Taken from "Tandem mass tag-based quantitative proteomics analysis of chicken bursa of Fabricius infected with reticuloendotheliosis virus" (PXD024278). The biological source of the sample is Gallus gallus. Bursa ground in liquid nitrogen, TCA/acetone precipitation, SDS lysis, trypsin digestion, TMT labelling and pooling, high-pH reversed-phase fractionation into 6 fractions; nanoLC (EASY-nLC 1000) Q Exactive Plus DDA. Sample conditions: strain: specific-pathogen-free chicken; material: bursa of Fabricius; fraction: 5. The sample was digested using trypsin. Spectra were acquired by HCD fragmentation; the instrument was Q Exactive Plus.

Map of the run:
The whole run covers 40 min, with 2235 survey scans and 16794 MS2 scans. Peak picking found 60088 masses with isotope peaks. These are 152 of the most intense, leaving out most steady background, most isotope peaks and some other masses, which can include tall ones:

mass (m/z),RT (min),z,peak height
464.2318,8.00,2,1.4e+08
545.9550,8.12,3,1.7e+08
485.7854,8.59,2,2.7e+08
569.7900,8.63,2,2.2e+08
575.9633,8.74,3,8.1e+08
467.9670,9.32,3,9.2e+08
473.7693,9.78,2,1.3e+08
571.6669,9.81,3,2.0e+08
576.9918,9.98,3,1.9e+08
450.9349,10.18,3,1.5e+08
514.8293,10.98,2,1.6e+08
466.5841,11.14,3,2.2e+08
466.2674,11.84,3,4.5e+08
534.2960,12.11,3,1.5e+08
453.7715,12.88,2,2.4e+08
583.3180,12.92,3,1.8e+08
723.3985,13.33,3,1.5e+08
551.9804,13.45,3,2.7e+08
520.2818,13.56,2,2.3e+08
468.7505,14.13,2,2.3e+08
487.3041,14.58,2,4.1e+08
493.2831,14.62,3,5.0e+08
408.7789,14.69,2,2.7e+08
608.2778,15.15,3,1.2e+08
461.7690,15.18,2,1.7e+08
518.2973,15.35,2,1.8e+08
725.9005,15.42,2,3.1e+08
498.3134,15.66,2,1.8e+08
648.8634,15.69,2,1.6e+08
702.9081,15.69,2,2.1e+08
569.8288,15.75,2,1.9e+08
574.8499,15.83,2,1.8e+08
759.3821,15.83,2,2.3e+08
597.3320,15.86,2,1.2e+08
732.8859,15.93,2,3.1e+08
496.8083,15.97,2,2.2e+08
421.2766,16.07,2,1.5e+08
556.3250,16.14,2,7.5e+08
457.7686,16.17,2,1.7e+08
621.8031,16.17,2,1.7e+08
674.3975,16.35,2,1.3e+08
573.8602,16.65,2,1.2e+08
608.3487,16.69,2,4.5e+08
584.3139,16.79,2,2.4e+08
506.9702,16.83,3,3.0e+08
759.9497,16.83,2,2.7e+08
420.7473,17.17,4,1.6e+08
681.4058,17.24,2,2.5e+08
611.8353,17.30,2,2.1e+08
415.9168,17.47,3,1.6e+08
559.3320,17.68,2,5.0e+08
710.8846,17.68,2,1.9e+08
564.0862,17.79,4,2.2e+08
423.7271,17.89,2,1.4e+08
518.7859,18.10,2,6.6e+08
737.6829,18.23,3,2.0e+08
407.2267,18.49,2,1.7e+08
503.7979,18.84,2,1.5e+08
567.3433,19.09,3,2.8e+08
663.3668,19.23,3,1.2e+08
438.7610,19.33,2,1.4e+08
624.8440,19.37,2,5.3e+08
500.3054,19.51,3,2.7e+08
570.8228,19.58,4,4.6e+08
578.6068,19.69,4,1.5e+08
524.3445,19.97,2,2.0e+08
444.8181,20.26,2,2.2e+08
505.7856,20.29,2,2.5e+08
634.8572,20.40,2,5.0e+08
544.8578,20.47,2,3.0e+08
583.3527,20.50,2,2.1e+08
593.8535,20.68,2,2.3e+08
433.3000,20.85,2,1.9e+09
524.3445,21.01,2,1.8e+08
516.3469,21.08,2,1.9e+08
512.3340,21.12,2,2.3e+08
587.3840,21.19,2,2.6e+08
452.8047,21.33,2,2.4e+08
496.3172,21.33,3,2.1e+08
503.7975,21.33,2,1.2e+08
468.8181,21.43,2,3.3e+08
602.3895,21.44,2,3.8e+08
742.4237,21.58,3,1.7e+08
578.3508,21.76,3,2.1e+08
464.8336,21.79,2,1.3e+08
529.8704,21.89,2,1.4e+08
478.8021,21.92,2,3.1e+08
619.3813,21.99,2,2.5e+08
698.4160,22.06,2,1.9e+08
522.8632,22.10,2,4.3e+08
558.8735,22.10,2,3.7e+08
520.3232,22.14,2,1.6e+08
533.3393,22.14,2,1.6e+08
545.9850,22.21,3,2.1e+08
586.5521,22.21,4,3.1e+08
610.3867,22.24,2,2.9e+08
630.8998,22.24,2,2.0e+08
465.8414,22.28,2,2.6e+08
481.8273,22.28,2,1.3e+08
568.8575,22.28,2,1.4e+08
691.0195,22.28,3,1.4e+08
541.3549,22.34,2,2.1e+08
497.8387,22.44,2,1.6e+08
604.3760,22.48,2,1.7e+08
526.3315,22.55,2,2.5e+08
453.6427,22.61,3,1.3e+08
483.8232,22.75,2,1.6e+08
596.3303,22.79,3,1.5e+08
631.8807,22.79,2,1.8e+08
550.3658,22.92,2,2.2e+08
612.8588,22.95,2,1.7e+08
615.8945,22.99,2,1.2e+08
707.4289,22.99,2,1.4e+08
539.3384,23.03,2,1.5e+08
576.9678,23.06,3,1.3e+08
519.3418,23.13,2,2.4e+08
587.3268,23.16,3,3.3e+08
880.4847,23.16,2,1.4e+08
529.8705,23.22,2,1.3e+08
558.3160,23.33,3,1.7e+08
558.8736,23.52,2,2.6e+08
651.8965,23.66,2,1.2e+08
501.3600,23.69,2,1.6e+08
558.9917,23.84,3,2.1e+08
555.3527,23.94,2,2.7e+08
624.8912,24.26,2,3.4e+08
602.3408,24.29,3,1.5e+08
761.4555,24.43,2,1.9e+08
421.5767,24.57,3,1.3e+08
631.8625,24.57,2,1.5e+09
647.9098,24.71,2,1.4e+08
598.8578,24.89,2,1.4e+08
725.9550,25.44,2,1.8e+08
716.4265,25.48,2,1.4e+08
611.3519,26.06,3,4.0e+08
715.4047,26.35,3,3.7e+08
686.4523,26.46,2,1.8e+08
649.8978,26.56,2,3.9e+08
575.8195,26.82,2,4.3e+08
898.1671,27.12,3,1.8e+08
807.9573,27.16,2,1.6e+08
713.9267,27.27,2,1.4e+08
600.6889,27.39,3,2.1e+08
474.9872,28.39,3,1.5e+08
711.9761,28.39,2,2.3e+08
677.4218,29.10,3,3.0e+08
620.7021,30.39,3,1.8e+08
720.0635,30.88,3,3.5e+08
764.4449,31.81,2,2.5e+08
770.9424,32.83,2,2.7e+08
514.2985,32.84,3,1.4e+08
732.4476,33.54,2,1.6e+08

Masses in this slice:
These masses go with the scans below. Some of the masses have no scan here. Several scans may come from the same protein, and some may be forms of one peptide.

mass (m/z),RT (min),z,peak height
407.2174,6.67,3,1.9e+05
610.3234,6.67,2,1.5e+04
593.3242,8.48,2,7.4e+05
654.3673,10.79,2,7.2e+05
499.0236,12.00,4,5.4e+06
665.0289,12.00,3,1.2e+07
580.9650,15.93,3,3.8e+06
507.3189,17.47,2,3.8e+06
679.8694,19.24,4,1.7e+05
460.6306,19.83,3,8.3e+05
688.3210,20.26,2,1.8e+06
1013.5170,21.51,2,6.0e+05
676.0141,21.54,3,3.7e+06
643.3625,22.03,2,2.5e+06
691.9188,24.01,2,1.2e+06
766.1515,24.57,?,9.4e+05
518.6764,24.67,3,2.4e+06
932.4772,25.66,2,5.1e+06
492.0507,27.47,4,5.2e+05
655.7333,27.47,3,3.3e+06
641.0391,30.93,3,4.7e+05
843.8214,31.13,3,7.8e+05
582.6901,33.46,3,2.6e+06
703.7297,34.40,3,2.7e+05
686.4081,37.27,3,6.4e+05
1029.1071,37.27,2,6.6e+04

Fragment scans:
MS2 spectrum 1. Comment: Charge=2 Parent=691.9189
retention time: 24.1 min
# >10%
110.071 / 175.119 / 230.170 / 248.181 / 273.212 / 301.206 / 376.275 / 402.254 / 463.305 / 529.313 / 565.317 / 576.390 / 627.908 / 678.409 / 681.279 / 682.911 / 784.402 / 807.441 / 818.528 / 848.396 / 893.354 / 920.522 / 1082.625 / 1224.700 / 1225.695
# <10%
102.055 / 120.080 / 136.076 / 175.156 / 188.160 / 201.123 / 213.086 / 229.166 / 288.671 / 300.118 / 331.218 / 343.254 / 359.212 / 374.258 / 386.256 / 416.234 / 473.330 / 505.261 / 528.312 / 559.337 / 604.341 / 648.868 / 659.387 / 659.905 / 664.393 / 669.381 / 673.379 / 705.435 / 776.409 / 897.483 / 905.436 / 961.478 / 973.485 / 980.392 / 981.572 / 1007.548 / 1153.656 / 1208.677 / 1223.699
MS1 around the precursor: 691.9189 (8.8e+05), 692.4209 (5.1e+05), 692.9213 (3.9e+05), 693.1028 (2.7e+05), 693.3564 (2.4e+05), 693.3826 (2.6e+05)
Peak assignments: 102.055 is E immonium; 136.076 is Y immonium; 230.170 is tag ion; 273.212 is a1; 301.206 is b1; 374.258 is a2; 376.275 is y1; 402.254 is b2; 463.305 is y2; 565.317 is b3; 576.390 is y3; 678.409 is b4; 682.911 is precursor-H2O 2+; 705.435 is y4; 807.441 is b5; 920.522 is b6; 981.572 is y6; 1007.548 is b7; 1082.625 is y7
Putative IDs:
  (tmt)-ATYLELSK(tmt) 99%
Protein: Uncharacterized protein (A0A8V0XF91)

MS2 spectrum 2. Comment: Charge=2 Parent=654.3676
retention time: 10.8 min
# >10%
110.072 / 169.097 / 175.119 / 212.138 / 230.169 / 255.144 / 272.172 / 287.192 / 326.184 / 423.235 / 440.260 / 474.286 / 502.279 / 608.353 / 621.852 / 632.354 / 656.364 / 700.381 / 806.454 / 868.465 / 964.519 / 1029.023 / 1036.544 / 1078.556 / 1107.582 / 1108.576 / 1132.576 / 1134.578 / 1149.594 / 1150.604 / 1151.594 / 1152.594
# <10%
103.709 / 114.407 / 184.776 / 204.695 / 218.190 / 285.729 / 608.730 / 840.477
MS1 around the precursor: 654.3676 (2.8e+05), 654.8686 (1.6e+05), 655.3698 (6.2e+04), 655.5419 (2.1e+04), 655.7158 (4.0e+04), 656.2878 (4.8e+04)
Peak assignments: 169.097 is int. PA; 175.119 is y1; 230.169 is tag ion; 255.144 is y2-NH3; 272.172 is y2; 287.192 is b1; 326.184 is y3-NH3; 423.235 is y4-NH3; 440.260 is y4; 474.286 is a4; 502.279 is b4; 608.353 is y6; 700.381 is b6; 806.454 is y8; 840.477 is a8; 868.465 is b8; 964.519 is y10; 1036.544 is b10
Putative IDs:
  (tmt)-GGGTPTPAPAPR 99%
Protein: Neuralized E3 ubiquitin protein ligase 4 (NEURL4, A0A8V0XEI1)

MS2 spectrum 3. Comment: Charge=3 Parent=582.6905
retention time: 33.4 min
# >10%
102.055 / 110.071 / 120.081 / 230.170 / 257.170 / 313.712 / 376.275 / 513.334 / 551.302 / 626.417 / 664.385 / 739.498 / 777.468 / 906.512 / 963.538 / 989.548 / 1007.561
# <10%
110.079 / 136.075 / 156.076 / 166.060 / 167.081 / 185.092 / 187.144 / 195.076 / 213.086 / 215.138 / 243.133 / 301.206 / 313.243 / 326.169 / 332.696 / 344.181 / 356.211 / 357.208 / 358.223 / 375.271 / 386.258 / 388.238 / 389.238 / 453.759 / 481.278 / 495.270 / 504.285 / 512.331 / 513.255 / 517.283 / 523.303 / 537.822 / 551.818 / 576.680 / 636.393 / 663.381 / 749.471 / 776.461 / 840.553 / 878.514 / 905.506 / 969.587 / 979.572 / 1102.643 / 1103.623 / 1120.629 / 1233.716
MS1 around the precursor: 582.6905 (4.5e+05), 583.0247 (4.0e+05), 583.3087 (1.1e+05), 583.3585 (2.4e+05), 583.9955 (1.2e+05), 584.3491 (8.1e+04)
Peak assignments: 102.055 is E immonium; 110.071 is H immonium; 136.075 is Y immonium; 187.144 is int. TL-CO; 215.138 is int. TL; 230.170 is tag ion; 243.133 is int. LE; 257.170 is y2 2+; 301.206 is b1; 313.712 is y3 2+; 326.169 is int. LET-H2O; 344.181 is int. LET; 376.275 is y1; 388.238 is b2; 513.334 is y2; 523.303 is a3; 551.302 is b3; 576.680 is precursor-H2O 3+; 626.417 is y3; 636.393 is a4; 664.385 is b4; 739.498 is y4; 749.471 is a5; 777.468 is b5; 840.553 is y5; 878.514 is a6; 906.512 is b6; 969.587 is y6; 989.548 is b7-H2O; 1007.561 is b7; 1233.716 is b9
Putative IDs:
  (tmt)-ASYLLETLLHK(tmt) 99%
Protein: CCAAT/enhancer-binding protein zeta (RCJMB04_24e3, Q5ZIQ7)

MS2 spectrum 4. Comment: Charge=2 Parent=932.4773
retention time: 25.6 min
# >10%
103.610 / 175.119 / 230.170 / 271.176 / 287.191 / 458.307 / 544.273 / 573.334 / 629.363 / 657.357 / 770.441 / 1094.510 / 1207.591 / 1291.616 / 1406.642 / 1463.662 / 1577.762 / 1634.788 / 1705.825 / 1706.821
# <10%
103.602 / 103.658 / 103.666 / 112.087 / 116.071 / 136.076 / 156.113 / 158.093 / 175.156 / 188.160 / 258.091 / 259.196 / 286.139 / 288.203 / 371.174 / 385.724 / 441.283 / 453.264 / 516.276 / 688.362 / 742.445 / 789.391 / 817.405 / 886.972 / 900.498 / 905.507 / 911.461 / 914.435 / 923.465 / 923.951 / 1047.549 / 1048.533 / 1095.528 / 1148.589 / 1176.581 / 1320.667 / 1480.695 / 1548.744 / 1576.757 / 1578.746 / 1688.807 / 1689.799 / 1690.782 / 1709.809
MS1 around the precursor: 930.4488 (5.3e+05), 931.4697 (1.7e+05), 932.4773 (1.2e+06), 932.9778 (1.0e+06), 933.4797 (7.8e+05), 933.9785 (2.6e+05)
Peak assignments: nothing assigned
Putative IDs: no reliable match

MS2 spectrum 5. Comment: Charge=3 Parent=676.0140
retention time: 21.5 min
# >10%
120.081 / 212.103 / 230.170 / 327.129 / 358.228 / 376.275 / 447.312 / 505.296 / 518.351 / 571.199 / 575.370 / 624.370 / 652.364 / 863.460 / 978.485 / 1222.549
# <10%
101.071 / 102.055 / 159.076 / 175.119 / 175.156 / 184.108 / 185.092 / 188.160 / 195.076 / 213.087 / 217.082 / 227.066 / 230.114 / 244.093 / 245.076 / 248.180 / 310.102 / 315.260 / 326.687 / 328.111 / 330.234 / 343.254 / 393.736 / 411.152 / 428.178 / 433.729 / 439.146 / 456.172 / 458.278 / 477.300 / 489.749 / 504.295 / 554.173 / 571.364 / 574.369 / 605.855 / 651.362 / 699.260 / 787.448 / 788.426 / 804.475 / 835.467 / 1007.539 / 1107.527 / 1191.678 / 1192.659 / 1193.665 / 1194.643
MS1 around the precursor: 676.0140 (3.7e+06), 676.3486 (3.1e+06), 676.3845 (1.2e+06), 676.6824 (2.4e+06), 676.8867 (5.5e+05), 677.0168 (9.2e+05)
Peak assignments: 101.071 is Q immonium; 102.055 is E immonium; 120.081 is F immonium; 159.076 is int. TG; 184.108 is int. PN-CO; 212.103 is int. PN; 217.082 is int. DE-CO; 227.066 is int. DE-H2O; 230.114 is int. QT; 230.170 is tag ion; 244.093 is int. DQ; 245.076 is int. DE; 327.129 is int. PND; 330.234 is a1; 358.228 is b1; 376.275 is y1; 393.736 is y6-H2O 2+; 447.312 is y2; 456.172 is int. PNDE; 477.300 is a2; 505.296 is b2; 518.351 is y3; 571.199 is int. PNDED; 575.370 is y4; 624.370 is a3; 652.364 is b3; 699.260 is int. PNDEDQ; 787.448 is y6-NH3; 804.475 is y6; 835.467 is a5; 863.460 is b5; 978.485 is b6; 1107.527 is b7; 1222.549 is b8
Putative IDs:
  (tmt)-QFFPNDEDQTGAAK(tmt) 99%
Protein: Prolyl 4-hydroxylase subunit alpha-1 (P4HA1, A0A8V0ZHL9)

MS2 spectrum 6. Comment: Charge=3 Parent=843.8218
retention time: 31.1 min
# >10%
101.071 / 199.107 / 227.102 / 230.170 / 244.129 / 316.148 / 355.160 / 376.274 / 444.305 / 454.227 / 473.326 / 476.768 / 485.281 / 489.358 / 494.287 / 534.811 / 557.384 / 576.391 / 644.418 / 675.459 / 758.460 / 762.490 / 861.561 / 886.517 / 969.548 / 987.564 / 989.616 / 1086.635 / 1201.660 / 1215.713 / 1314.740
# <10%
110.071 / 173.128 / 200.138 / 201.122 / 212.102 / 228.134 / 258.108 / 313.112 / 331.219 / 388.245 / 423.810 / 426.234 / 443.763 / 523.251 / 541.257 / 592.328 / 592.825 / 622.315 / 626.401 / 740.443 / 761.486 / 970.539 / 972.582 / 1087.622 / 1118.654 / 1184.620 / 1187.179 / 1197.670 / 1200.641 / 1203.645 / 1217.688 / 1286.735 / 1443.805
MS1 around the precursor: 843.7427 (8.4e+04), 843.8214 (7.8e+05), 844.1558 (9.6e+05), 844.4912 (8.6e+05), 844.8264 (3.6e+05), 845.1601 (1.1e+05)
Peak assignments: 101.071 is Q immonium; 173.128 is int. LS-CO; 199.107 is int. PE-CO; 200.138 is int. QV-CO; 201.122 is int. LS; 227.102 is int. PE; 228.134 is int. QV; 230.170 is tag ion; 258.108 is int. EQ; 316.148 is int. TVD; 331.219 is b1; 355.160 is int. PEQ; 376.274 is y1; 444.305 is b2; 454.227 is int. PEQV; 489.358 is y2; 541.257 is int. PEQVS; 557.384 is b3; 576.391 is y3; 626.401 is b4-H2O; 644.418 is b4; 675.459 is y4; 740.443 is b5-H2O; 758.460 is b5; 762.490 is y5; 861.561 is y6; 886.517 is b6; 969.548 is b7-H2O; 970.539 is b7-NH3; 972.582 is y7-NH3; 987.564 is b7; 989.616 is y7; 1086.635 is b8; 1118.654 is y8; 1201.660 is b9; 1215.713 is y9; 1314.740 is b10
Putative IDs:
  (tmt)-TILSNQTVDIPEQVSVSLK(tmt) 99%
Protein: Large ribosomal subunit protein uL6 (RPL9, A0A1D5NVI1)

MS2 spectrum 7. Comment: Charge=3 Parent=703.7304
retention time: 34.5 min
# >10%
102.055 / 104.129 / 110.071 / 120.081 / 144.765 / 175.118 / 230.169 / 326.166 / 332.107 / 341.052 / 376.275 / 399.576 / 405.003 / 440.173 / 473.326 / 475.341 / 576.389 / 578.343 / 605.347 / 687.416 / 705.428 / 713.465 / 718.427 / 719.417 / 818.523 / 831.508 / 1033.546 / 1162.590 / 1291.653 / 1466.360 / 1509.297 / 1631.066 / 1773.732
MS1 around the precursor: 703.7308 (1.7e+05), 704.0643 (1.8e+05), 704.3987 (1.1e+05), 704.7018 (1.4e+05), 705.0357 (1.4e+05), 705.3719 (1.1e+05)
Peak assignments: 102.055 is E immonium; 120.081 is F immonium; 230.169 is tag ion; 332.107 is int. SDE; 376.275 is y1; 475.341 is y2; 576.389 is y3; 605.347 is b3; 687.416 is y4-H2O; 705.428 is y4; 718.427 is b4; 818.523 is y5; 831.508 is b5; 1162.590 is b8; 1291.653 is b9
Putative IDs:
  (tmt)-FLDIISDEEIETVK(tmt) 99%
Protein: Prolyl 4-hydroxylase subunit alpha-1 (P4HA1, A0A8V0ZHL9)

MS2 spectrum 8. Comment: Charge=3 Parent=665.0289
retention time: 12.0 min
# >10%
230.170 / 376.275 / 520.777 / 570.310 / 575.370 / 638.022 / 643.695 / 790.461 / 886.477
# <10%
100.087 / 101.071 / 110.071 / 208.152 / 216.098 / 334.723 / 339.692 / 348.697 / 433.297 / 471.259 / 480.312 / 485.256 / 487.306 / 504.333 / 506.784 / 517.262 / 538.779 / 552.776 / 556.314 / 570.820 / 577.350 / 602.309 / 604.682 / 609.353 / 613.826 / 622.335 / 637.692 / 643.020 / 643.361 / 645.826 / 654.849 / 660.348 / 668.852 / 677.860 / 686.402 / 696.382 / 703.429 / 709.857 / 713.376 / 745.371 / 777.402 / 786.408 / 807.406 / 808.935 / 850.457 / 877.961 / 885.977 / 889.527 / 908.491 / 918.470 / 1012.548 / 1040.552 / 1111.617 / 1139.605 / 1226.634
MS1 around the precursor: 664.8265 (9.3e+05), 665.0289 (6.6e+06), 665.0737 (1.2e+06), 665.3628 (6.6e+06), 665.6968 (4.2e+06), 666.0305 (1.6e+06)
Peak assignments: 101.071 is Q immonium; 230.170 is tag ion; 376.275 is y1; 487.306 is y2-NH3; 504.333 is y2; 517.262 is b7 2+; 552.776 is b8 2+; 575.370 is y3; 602.309 is b9 2+; 643.695 is precursor-CH4SO 3+; 645.826 is b10 2+; 686.402 is y4-NH3; 703.429 is y4; 709.857 is b11 2+; 745.371 is b12 2+; 790.461 is y5; 808.935 is y13 2+; 889.527 is y6; 1040.552 is b8-CH4SO
Putative IDs:
  (tmt)-M(ox)RPGVSC(cam)AVSQAQK(tmt) 99%
Protein: Large ribosomal subunit protein uL6 (RPL9, A0A1D5NVI1)

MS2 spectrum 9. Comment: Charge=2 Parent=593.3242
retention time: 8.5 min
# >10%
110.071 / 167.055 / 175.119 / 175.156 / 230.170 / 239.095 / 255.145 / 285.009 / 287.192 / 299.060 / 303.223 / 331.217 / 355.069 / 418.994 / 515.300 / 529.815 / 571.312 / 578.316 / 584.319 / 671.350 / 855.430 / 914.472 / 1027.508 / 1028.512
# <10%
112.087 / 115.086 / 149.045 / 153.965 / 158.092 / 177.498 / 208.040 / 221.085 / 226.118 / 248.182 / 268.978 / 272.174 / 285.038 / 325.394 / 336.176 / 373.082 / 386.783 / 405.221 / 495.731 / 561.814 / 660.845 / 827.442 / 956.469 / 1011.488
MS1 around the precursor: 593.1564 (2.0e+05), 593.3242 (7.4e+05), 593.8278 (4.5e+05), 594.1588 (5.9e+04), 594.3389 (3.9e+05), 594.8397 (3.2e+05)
Peak assignments: 112.087 is R-NH3 immonium; 158.092 is y1-NH3; 175.119 is y1; 230.170 is tag ion; 255.145 is y2-NH3; 272.174 is y2; 303.223 is a1; 331.217 is b1; 336.176 is y6 2+; 515.300 is b3; 584.319 is precursor-H2O 2+; 671.350 is y6; 827.442 is b6; 855.430 is y8; 914.472 is b7
Putative IDs:
  (tmt)-TPSPQSSPR 98%
Protein: Nuclear factor of activated T cells 2 (NFATC2, E1C473)

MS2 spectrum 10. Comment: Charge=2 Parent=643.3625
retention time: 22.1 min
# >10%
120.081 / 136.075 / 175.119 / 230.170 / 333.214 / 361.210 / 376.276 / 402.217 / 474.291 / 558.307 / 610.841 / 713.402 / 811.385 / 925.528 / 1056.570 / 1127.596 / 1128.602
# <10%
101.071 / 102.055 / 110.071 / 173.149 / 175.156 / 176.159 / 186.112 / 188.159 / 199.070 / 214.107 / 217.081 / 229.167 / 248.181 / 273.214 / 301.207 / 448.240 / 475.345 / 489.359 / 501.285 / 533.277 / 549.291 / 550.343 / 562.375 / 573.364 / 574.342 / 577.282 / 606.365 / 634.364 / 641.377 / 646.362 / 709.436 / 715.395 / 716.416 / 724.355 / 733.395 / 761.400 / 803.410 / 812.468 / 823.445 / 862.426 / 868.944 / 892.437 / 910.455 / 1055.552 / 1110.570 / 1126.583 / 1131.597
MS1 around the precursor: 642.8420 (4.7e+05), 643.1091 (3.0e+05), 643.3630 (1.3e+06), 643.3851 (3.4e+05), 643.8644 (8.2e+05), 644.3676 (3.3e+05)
Peak assignments: 102.055 is E immonium; 120.081 is F immonium; 230.170 is tag ion; 333.214 is a1; 361.210 is b1; 376.276 is y1; 448.240 is b2; 475.345 is y2; 549.291 is a3; 562.375 is y3; 577.282 is b3; 634.364 is precursor-H2O 2+; 709.436 is y4; 724.355 is b4; 811.385 is b5; 892.437 is b6-H2O; 910.455 is b6; 925.528 is y6
Putative IDs:
  (tmt)-MSEFSVK(tmt) 99%
Protein: Inter-alpha-trypsin inhibitor heavy chain 5 (ITIH5, A0A8V0XQ82)
Likely co-fragmented peptide: (tmt)-MLVYSSK(tmt) [z=2] - 474.291 is b2; 550.343 is y3; 573.364 is b3; 713.402 is y4; 812.468 is y5

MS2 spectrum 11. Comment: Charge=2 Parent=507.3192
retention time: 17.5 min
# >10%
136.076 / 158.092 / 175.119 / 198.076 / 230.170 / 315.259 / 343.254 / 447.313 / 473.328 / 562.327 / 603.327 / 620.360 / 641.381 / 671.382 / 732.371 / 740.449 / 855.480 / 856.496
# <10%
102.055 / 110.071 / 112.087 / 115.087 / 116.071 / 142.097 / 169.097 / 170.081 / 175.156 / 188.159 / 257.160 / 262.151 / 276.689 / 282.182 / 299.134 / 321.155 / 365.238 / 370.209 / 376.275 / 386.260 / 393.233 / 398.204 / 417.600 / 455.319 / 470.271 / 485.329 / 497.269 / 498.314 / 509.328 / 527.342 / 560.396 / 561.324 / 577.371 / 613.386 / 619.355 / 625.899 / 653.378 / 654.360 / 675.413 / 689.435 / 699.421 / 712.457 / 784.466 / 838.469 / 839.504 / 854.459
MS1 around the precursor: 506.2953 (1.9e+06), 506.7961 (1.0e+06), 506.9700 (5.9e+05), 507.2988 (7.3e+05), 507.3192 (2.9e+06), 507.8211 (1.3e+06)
Peak assignments: 112.087 is R-NH3 immonium; 158.092 is y1-NH3; 175.119 is y1; 230.170 is tag ion; 257.160 is y2-NH3; 299.134 is int. PSN; 315.259 is a1; 343.254 is b1; 398.204 is int. PSNV; 470.271 is y4-NH3; 497.269 is int. PSNVV; 498.314 is precursor-H2O 2+; 509.328 is b3-H2O; 527.342 is b3; 613.386 is a4; 641.381 is b4; 653.378 is y6-H2O; 654.360 is y6-NH3; 671.382 is y6; 712.457 is a5; 740.449 is b5
Putative IDs:
  (tmt)-LPSNVVR 98%
Protein: Inverted formin 2 (INF2, A0A8V0Z7F3)

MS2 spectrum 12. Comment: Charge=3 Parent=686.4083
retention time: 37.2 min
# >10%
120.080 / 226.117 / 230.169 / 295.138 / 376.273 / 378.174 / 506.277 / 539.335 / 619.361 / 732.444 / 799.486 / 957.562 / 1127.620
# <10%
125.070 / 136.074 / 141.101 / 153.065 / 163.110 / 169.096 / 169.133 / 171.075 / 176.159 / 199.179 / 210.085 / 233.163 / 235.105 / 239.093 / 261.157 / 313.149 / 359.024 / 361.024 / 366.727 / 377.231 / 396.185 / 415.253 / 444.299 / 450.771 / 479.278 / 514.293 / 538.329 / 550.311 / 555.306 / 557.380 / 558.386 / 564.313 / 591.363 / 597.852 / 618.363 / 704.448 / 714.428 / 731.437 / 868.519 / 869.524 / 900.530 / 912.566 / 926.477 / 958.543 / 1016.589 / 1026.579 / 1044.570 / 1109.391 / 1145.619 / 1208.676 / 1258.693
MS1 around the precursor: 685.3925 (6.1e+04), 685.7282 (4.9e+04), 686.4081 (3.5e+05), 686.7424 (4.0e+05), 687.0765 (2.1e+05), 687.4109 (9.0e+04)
Peak assignments: 120.080 is F immonium; 136.074 is Y immonium; 141.101 is int. PA-CO; 169.096 is int. PA; 226.117 is int. PAG; 230.169 is tag ion; 233.163 is int. IF-CO; 261.157 is int. IF; 313.149 is int. PAGS; 376.273 is y1; 377.231 is b1; 415.253 is int. STLI; 506.277 is b2; 539.335 is y2; 591.363 is a3; 619.361 is b3; 704.448 is a4; 714.428 is b4-H2O; 732.444 is b4; 799.486 is y4; 900.530 is b6; 912.566 is y5; 1026.579 is b8-H2O; 1127.620 is b9-H2O
Putative IDs:
  (tmt)-FELLPAGSTLIFYK(tmt) 99%
Protein: Torsin-1A-interacting protein 1 (TOR1AIP1, A0A8V0YFE8)

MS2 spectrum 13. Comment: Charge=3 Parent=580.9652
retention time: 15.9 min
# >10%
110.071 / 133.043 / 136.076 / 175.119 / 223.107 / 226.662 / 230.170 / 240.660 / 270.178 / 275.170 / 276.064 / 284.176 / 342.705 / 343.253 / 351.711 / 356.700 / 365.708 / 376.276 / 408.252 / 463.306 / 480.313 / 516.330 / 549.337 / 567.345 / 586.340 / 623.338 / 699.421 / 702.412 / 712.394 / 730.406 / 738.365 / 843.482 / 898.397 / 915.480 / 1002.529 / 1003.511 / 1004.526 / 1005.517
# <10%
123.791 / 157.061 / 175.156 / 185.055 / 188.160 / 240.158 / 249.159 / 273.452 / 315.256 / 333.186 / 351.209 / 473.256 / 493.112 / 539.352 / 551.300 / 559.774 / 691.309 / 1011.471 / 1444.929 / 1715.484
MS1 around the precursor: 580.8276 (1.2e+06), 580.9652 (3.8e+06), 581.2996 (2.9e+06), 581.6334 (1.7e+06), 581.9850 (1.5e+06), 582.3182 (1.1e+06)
Peak assignments: 110.071 is H immonium; 133.043 is C(cam) immonium; 136.076 is Y immonium; 230.170 is tag ion; 240.660 is b2 2+; 275.170 is b3-H2O 2+; 276.064 is int. C(cam)D; 284.176 is b3 2+; 315.256 is a1; 343.253 is b1; 356.700 is b4-H2O 2+; 365.708 is b4 2+; 376.276 is y1; 463.306 is y2; 480.313 is b2; 539.352 is a3; 549.337 is b3-H2O; 559.774 is b7 2+; 567.345 is b3; 623.338 is y3; 691.309 is y9-NH3 2+; 702.412 is a4; 712.394 is b4-H2O; 730.406 is b4; 738.365 is y4; 898.397 is y5; 1011.471 is y6
Putative IDs:
  (tmt)-IHSYIC(cam)DC(cam)SK(tmt) 99%
Protein: Short chain dehydrogenase/reductase family 16C, member 5 (SDR16C5, A0A8V0XIB1)

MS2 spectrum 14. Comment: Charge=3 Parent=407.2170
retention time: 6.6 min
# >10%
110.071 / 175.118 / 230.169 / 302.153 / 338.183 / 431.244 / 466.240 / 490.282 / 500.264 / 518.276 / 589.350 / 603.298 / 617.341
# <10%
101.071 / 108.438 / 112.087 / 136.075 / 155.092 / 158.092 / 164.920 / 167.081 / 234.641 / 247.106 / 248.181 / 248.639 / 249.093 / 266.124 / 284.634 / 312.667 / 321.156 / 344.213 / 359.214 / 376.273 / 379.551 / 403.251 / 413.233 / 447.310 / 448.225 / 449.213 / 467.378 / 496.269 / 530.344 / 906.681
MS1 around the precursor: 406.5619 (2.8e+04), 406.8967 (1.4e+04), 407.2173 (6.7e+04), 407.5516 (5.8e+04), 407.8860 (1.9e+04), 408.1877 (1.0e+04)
Peak assignments: 101.071 is Q immonium; 110.071 is H immonium; 112.087 is R-NH3 immonium; 136.075 is Y immonium; 158.092 is y1-NH3; 175.118 is y1; 230.169 is tag ion; 266.124 is int. HQ; 302.153 is y4 2+; 321.156 is y2-NH3; 338.183 is y2; 344.213 is b2; 403.251 is a3; 413.233 is b3-H2O; 431.244 is b3; 449.213 is y3-NH3; 466.240 is y3; 490.282 is a4; 500.264 is b4-H2O; 518.276 is b4; 589.350 is a5; 603.298 is y4; 617.341 is b5
Putative IDs:
  (tmt)-GGSSVHQYR 99%
Protein: SET domain containing 5 (SETD5, A0A8V0ZCR6)

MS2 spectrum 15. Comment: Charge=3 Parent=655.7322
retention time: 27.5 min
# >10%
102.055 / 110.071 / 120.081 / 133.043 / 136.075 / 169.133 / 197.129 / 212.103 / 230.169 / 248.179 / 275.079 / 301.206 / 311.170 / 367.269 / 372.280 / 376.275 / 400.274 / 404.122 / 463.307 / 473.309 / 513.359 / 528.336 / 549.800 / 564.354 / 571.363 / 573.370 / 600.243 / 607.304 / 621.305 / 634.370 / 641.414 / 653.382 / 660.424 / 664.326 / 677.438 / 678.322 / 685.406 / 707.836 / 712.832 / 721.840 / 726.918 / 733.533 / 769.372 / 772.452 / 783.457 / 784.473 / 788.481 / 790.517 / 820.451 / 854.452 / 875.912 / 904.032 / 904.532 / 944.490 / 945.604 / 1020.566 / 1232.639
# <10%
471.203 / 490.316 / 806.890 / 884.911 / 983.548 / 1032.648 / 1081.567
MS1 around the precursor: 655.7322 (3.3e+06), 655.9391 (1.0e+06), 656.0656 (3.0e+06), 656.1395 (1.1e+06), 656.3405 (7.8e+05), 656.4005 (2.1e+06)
Peak assignments: 120.081 is F immonium; 133.043 is C(cam) immonium; 230.169 is tag ion; 301.206 is b1; 367.269 is y2 2+; 372.280 is a2; 376.275 is y1; 400.274 is b2; 473.309 is y4 2+; 513.359 is b3; 564.354 is y6-H2O 2+; 573.370 is y6 2+; 653.382 is y7 2+; 660.424 is b4; 726.918 is y8 2+; 733.533 is y2; 783.457 is y9 2+; 820.451 is b5; 945.604 is y4; 1020.566 is b7; 1032.648 is y5; 1232.639 is b9
Putative IDs:
  (tmt)-AVIFC(cam)LSPDK(tmt)K(tmt) 99%
Protein: Destrin, actin depolymerizing factor (DSTN, A0A8V0Z8Y2)

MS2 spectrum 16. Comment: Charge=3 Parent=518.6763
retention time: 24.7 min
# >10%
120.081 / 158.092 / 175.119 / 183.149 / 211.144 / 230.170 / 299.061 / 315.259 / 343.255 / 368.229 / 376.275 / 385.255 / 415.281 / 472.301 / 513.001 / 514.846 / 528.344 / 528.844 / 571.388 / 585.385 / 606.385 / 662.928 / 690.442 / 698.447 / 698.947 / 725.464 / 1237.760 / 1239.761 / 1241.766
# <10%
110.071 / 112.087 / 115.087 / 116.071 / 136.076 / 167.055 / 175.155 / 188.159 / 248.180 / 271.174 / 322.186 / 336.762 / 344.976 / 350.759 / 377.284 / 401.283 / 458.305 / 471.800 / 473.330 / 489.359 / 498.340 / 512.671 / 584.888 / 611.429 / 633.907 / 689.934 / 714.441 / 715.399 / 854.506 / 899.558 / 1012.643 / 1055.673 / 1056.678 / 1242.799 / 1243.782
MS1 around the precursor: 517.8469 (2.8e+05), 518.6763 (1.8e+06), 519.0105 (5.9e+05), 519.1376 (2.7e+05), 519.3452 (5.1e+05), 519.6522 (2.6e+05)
Peak assignments: 112.087 is R-NH3 immonium; 158.092 is y1-NH3; 175.119 is y1; 183.149 is int. IP-CO; 211.144 is int. IP; 230.170 is tag ion; 271.174 is y2-NH3; 315.259 is a1; 343.255 is b1; 350.759 is b2 2+; 368.229 is y3-NH3; 385.255 is y3; 415.281 is b3 2+; 472.301 is b4 2+; 498.340 is y4; 512.671 is precursor-H2O 3+; 513.001 is precursor-NH3 3+; 528.844 is b5 2+; 585.385 is b6 2+; 606.385 is y8 2+; 611.429 is y5; 633.907 is b7 2+; 725.464 is y6; 854.506 is y7; 1056.678 is b5
Putative IDs:
  (tmt)-IK(tmt)ENLIPIR 99%
Protein: ATP-dependent RNA helicase (DDX51, A0A8V1A5D6)

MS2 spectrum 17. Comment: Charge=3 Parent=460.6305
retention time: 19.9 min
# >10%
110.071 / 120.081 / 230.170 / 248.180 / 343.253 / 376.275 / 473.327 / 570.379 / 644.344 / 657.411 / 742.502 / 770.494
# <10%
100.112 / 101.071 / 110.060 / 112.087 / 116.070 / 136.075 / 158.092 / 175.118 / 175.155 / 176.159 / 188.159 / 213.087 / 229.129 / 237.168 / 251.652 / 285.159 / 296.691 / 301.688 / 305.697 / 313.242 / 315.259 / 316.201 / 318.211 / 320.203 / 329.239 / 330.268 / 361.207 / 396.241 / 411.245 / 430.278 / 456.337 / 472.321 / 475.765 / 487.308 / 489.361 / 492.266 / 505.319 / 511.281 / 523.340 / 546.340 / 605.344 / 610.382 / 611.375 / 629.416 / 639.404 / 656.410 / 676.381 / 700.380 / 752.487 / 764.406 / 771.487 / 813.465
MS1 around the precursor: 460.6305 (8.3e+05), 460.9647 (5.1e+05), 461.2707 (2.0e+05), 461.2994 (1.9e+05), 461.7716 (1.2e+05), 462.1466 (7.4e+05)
Peak assignments: 110.071 is H immonium; 230.170 is tag ion; 237.168 is y2 2+; 305.697 is y3 2+; 315.259 is a1; 343.253 is b1; 376.275 is y1; 456.337 is b2; 473.327 is y2; 570.379 is b3; 610.382 is y3; 629.416 is a4; 639.404 is b4-H2O; 657.411 is b4; 742.502 is a5; 752.487 is b5-H2O; 770.494 is b5
Putative IDs:
  (tmt)-LINSLHPK(tmt) 99%
Protein: Transgelin (TAGLN3, E1C7W7)

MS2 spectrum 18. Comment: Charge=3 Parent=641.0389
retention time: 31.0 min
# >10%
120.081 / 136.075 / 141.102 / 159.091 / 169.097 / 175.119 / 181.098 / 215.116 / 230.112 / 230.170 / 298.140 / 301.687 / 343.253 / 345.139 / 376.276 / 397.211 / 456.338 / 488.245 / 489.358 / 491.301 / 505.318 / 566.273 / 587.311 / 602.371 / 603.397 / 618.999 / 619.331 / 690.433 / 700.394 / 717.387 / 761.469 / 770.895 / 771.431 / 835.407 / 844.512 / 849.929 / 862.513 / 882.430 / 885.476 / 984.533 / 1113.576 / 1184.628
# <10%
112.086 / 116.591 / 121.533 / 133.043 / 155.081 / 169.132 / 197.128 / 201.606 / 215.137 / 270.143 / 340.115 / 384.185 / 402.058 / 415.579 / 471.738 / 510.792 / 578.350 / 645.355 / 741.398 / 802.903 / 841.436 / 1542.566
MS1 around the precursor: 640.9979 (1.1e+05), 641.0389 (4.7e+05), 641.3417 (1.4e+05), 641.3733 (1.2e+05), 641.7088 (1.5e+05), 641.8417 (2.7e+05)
Peak assignments: 120.081 is F immonium; 230.170 is tag ion; 301.687 is y3 2+; 343.253 is b1; 345.139 is int. TQD; 376.276 is y1; 456.338 is b2; 505.318 is y2; 602.371 is y3; 603.397 is b3; 690.433 is b4; 717.387 is y4; 761.469 is b5; 844.512 is b6-H2O; 862.513 is b6
Putative IDs:
  (tmt)-LLFSATLTQDPEK(tmt) 99%
Protein: ATP-dependent RNA helicase (DDX51, A0A8V1A5D6)

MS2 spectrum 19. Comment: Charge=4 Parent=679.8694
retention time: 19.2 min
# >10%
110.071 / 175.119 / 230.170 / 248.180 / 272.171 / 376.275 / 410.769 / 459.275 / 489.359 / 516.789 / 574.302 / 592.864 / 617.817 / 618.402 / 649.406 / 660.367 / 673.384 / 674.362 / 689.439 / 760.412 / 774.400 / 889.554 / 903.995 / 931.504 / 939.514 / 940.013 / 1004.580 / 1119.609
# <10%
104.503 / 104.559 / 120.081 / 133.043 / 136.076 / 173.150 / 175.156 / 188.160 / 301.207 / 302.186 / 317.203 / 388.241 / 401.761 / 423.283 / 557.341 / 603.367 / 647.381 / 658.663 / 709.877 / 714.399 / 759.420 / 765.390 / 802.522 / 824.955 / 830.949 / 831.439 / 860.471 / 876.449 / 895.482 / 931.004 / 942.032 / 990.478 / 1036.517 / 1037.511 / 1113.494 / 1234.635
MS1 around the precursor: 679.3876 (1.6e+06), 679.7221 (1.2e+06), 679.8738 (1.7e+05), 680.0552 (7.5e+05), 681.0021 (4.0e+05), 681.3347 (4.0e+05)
Peak assignments: 110.071 is H immonium; 120.081 is F immonium; 175.119 is y1; 230.170 is tag ion; 557.341 is b5 2+; 592.864 is b6 2+; 649.406 is b7 2+; 1113.494 is y9
Putative IDs:
  (tmt)-HK(tmt)ELFALHPAPDEEEPIER with an M+1 precursor 25%
Protein: Dedicator of cytokinesis 7 (DOCK7, A0A8V0ZYC9), if the peptide is right

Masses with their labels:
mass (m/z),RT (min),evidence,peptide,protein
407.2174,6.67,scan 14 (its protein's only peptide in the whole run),(tmt)-GGSSVHQYR,SETD5 (rests on one peptide)
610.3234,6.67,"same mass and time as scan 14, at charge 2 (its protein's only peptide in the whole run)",(tmt)-GGSSVHQYR,SETD5 (rests on one peptide)
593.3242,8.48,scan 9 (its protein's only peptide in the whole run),(tmt)-TPSPQSSPR,NFATC2 (rests on one peptide)
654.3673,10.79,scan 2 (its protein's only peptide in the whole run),(tmt)-GGGTPTPAPAPR,NEURL4 (rests on one peptide)
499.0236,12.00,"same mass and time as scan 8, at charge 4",(tmt)-M(ox)RPGVSC(cam)AVSQAQK(tmt),RPL9
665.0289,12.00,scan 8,(tmt)-M(ox)RPGVSC(cam)AVSQAQK(tmt),RPL9
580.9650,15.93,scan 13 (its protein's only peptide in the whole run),(tmt)-IHSYIC(cam)DC(cam)SK(tmt),SDR16C5 (rests on one peptide)
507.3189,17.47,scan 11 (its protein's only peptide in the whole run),(tmt)-LPSNVVR,INF2 (rests on one peptide)
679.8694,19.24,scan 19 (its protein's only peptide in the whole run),(tmt)-HK(tmt)ELFALHPAPDEEEPIER with an M+1 precursor (only a guess),"DOCK7, if the peptide is right (rests on one peptide)"
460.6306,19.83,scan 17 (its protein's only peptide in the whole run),(tmt)-LINSLHPK(tmt),TAGLN3 (rests on one peptide)
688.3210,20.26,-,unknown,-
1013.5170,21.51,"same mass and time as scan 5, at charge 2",(tmt)-QFFPNDEDQTGAAK(tmt),P4HA1
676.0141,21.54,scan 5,(tmt)-QFFPNDEDQTGAAK(tmt),P4HA1
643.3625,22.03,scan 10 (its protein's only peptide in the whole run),(tmt)-MSEFSVK(tmt),ITIH5 (rests on one peptide)
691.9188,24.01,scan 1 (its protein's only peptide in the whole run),(tmt)-ATYLELSK(tmt),Uncharacterized protein (A0A8V0XF91) (rests on one peptide)
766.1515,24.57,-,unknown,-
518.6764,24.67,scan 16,(tmt)-IK(tmt)ENLIPIR,DDX51
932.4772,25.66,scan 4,unknown,-
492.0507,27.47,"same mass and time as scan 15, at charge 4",(tmt)-AVIFC(cam)LSPDK(tmt)K(tmt),DSTN
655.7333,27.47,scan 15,(tmt)-AVIFC(cam)LSPDK(tmt)K(tmt),DSTN
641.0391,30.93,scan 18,(tmt)-LLFSATLTQDPEK(tmt),DDX51
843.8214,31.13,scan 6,(tmt)-TILSNQTVDIPEQVSVSLK(tmt),RPL9
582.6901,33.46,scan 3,(tmt)-ASYLLETLLHK(tmt),CCAAT/enhancer-binding protein zeta (Q5ZIQ7)
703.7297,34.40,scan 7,(tmt)-FLDIISDEEIETVK(tmt),P4HA1
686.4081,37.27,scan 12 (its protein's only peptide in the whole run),(tmt)-FELLPAGSTLIFYK(tmt),TOR1AIP1 (rests on one peptide)
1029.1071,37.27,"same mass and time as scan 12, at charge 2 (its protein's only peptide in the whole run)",(tmt)-FELLPAGSTLIFYK(tmt),TOR1AIP1 (rests on one peptide)

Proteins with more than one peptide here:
- Scans 5 and 7: 2 peptides of Prolyl 4-hydroxylase subunit alpha-1 (P4HA1, A0A8V0ZHL9). These scans cover residues 123-136 and 342-355 of its 575 residues.
- Scans 6 and 8: 2 peptides of Large ribosomal subunit protein uL6 (RPL9, A0A1D5NVI1). These scans cover residues 3-21 and 128-141 of its 192 residues.
- Scans 16 and 18: 2 peptides of ATP-dependent RNA helicase (DDX51, A0A8V1A5D6). These scans cover residues 199-207 and 435-447 of its 676 residues.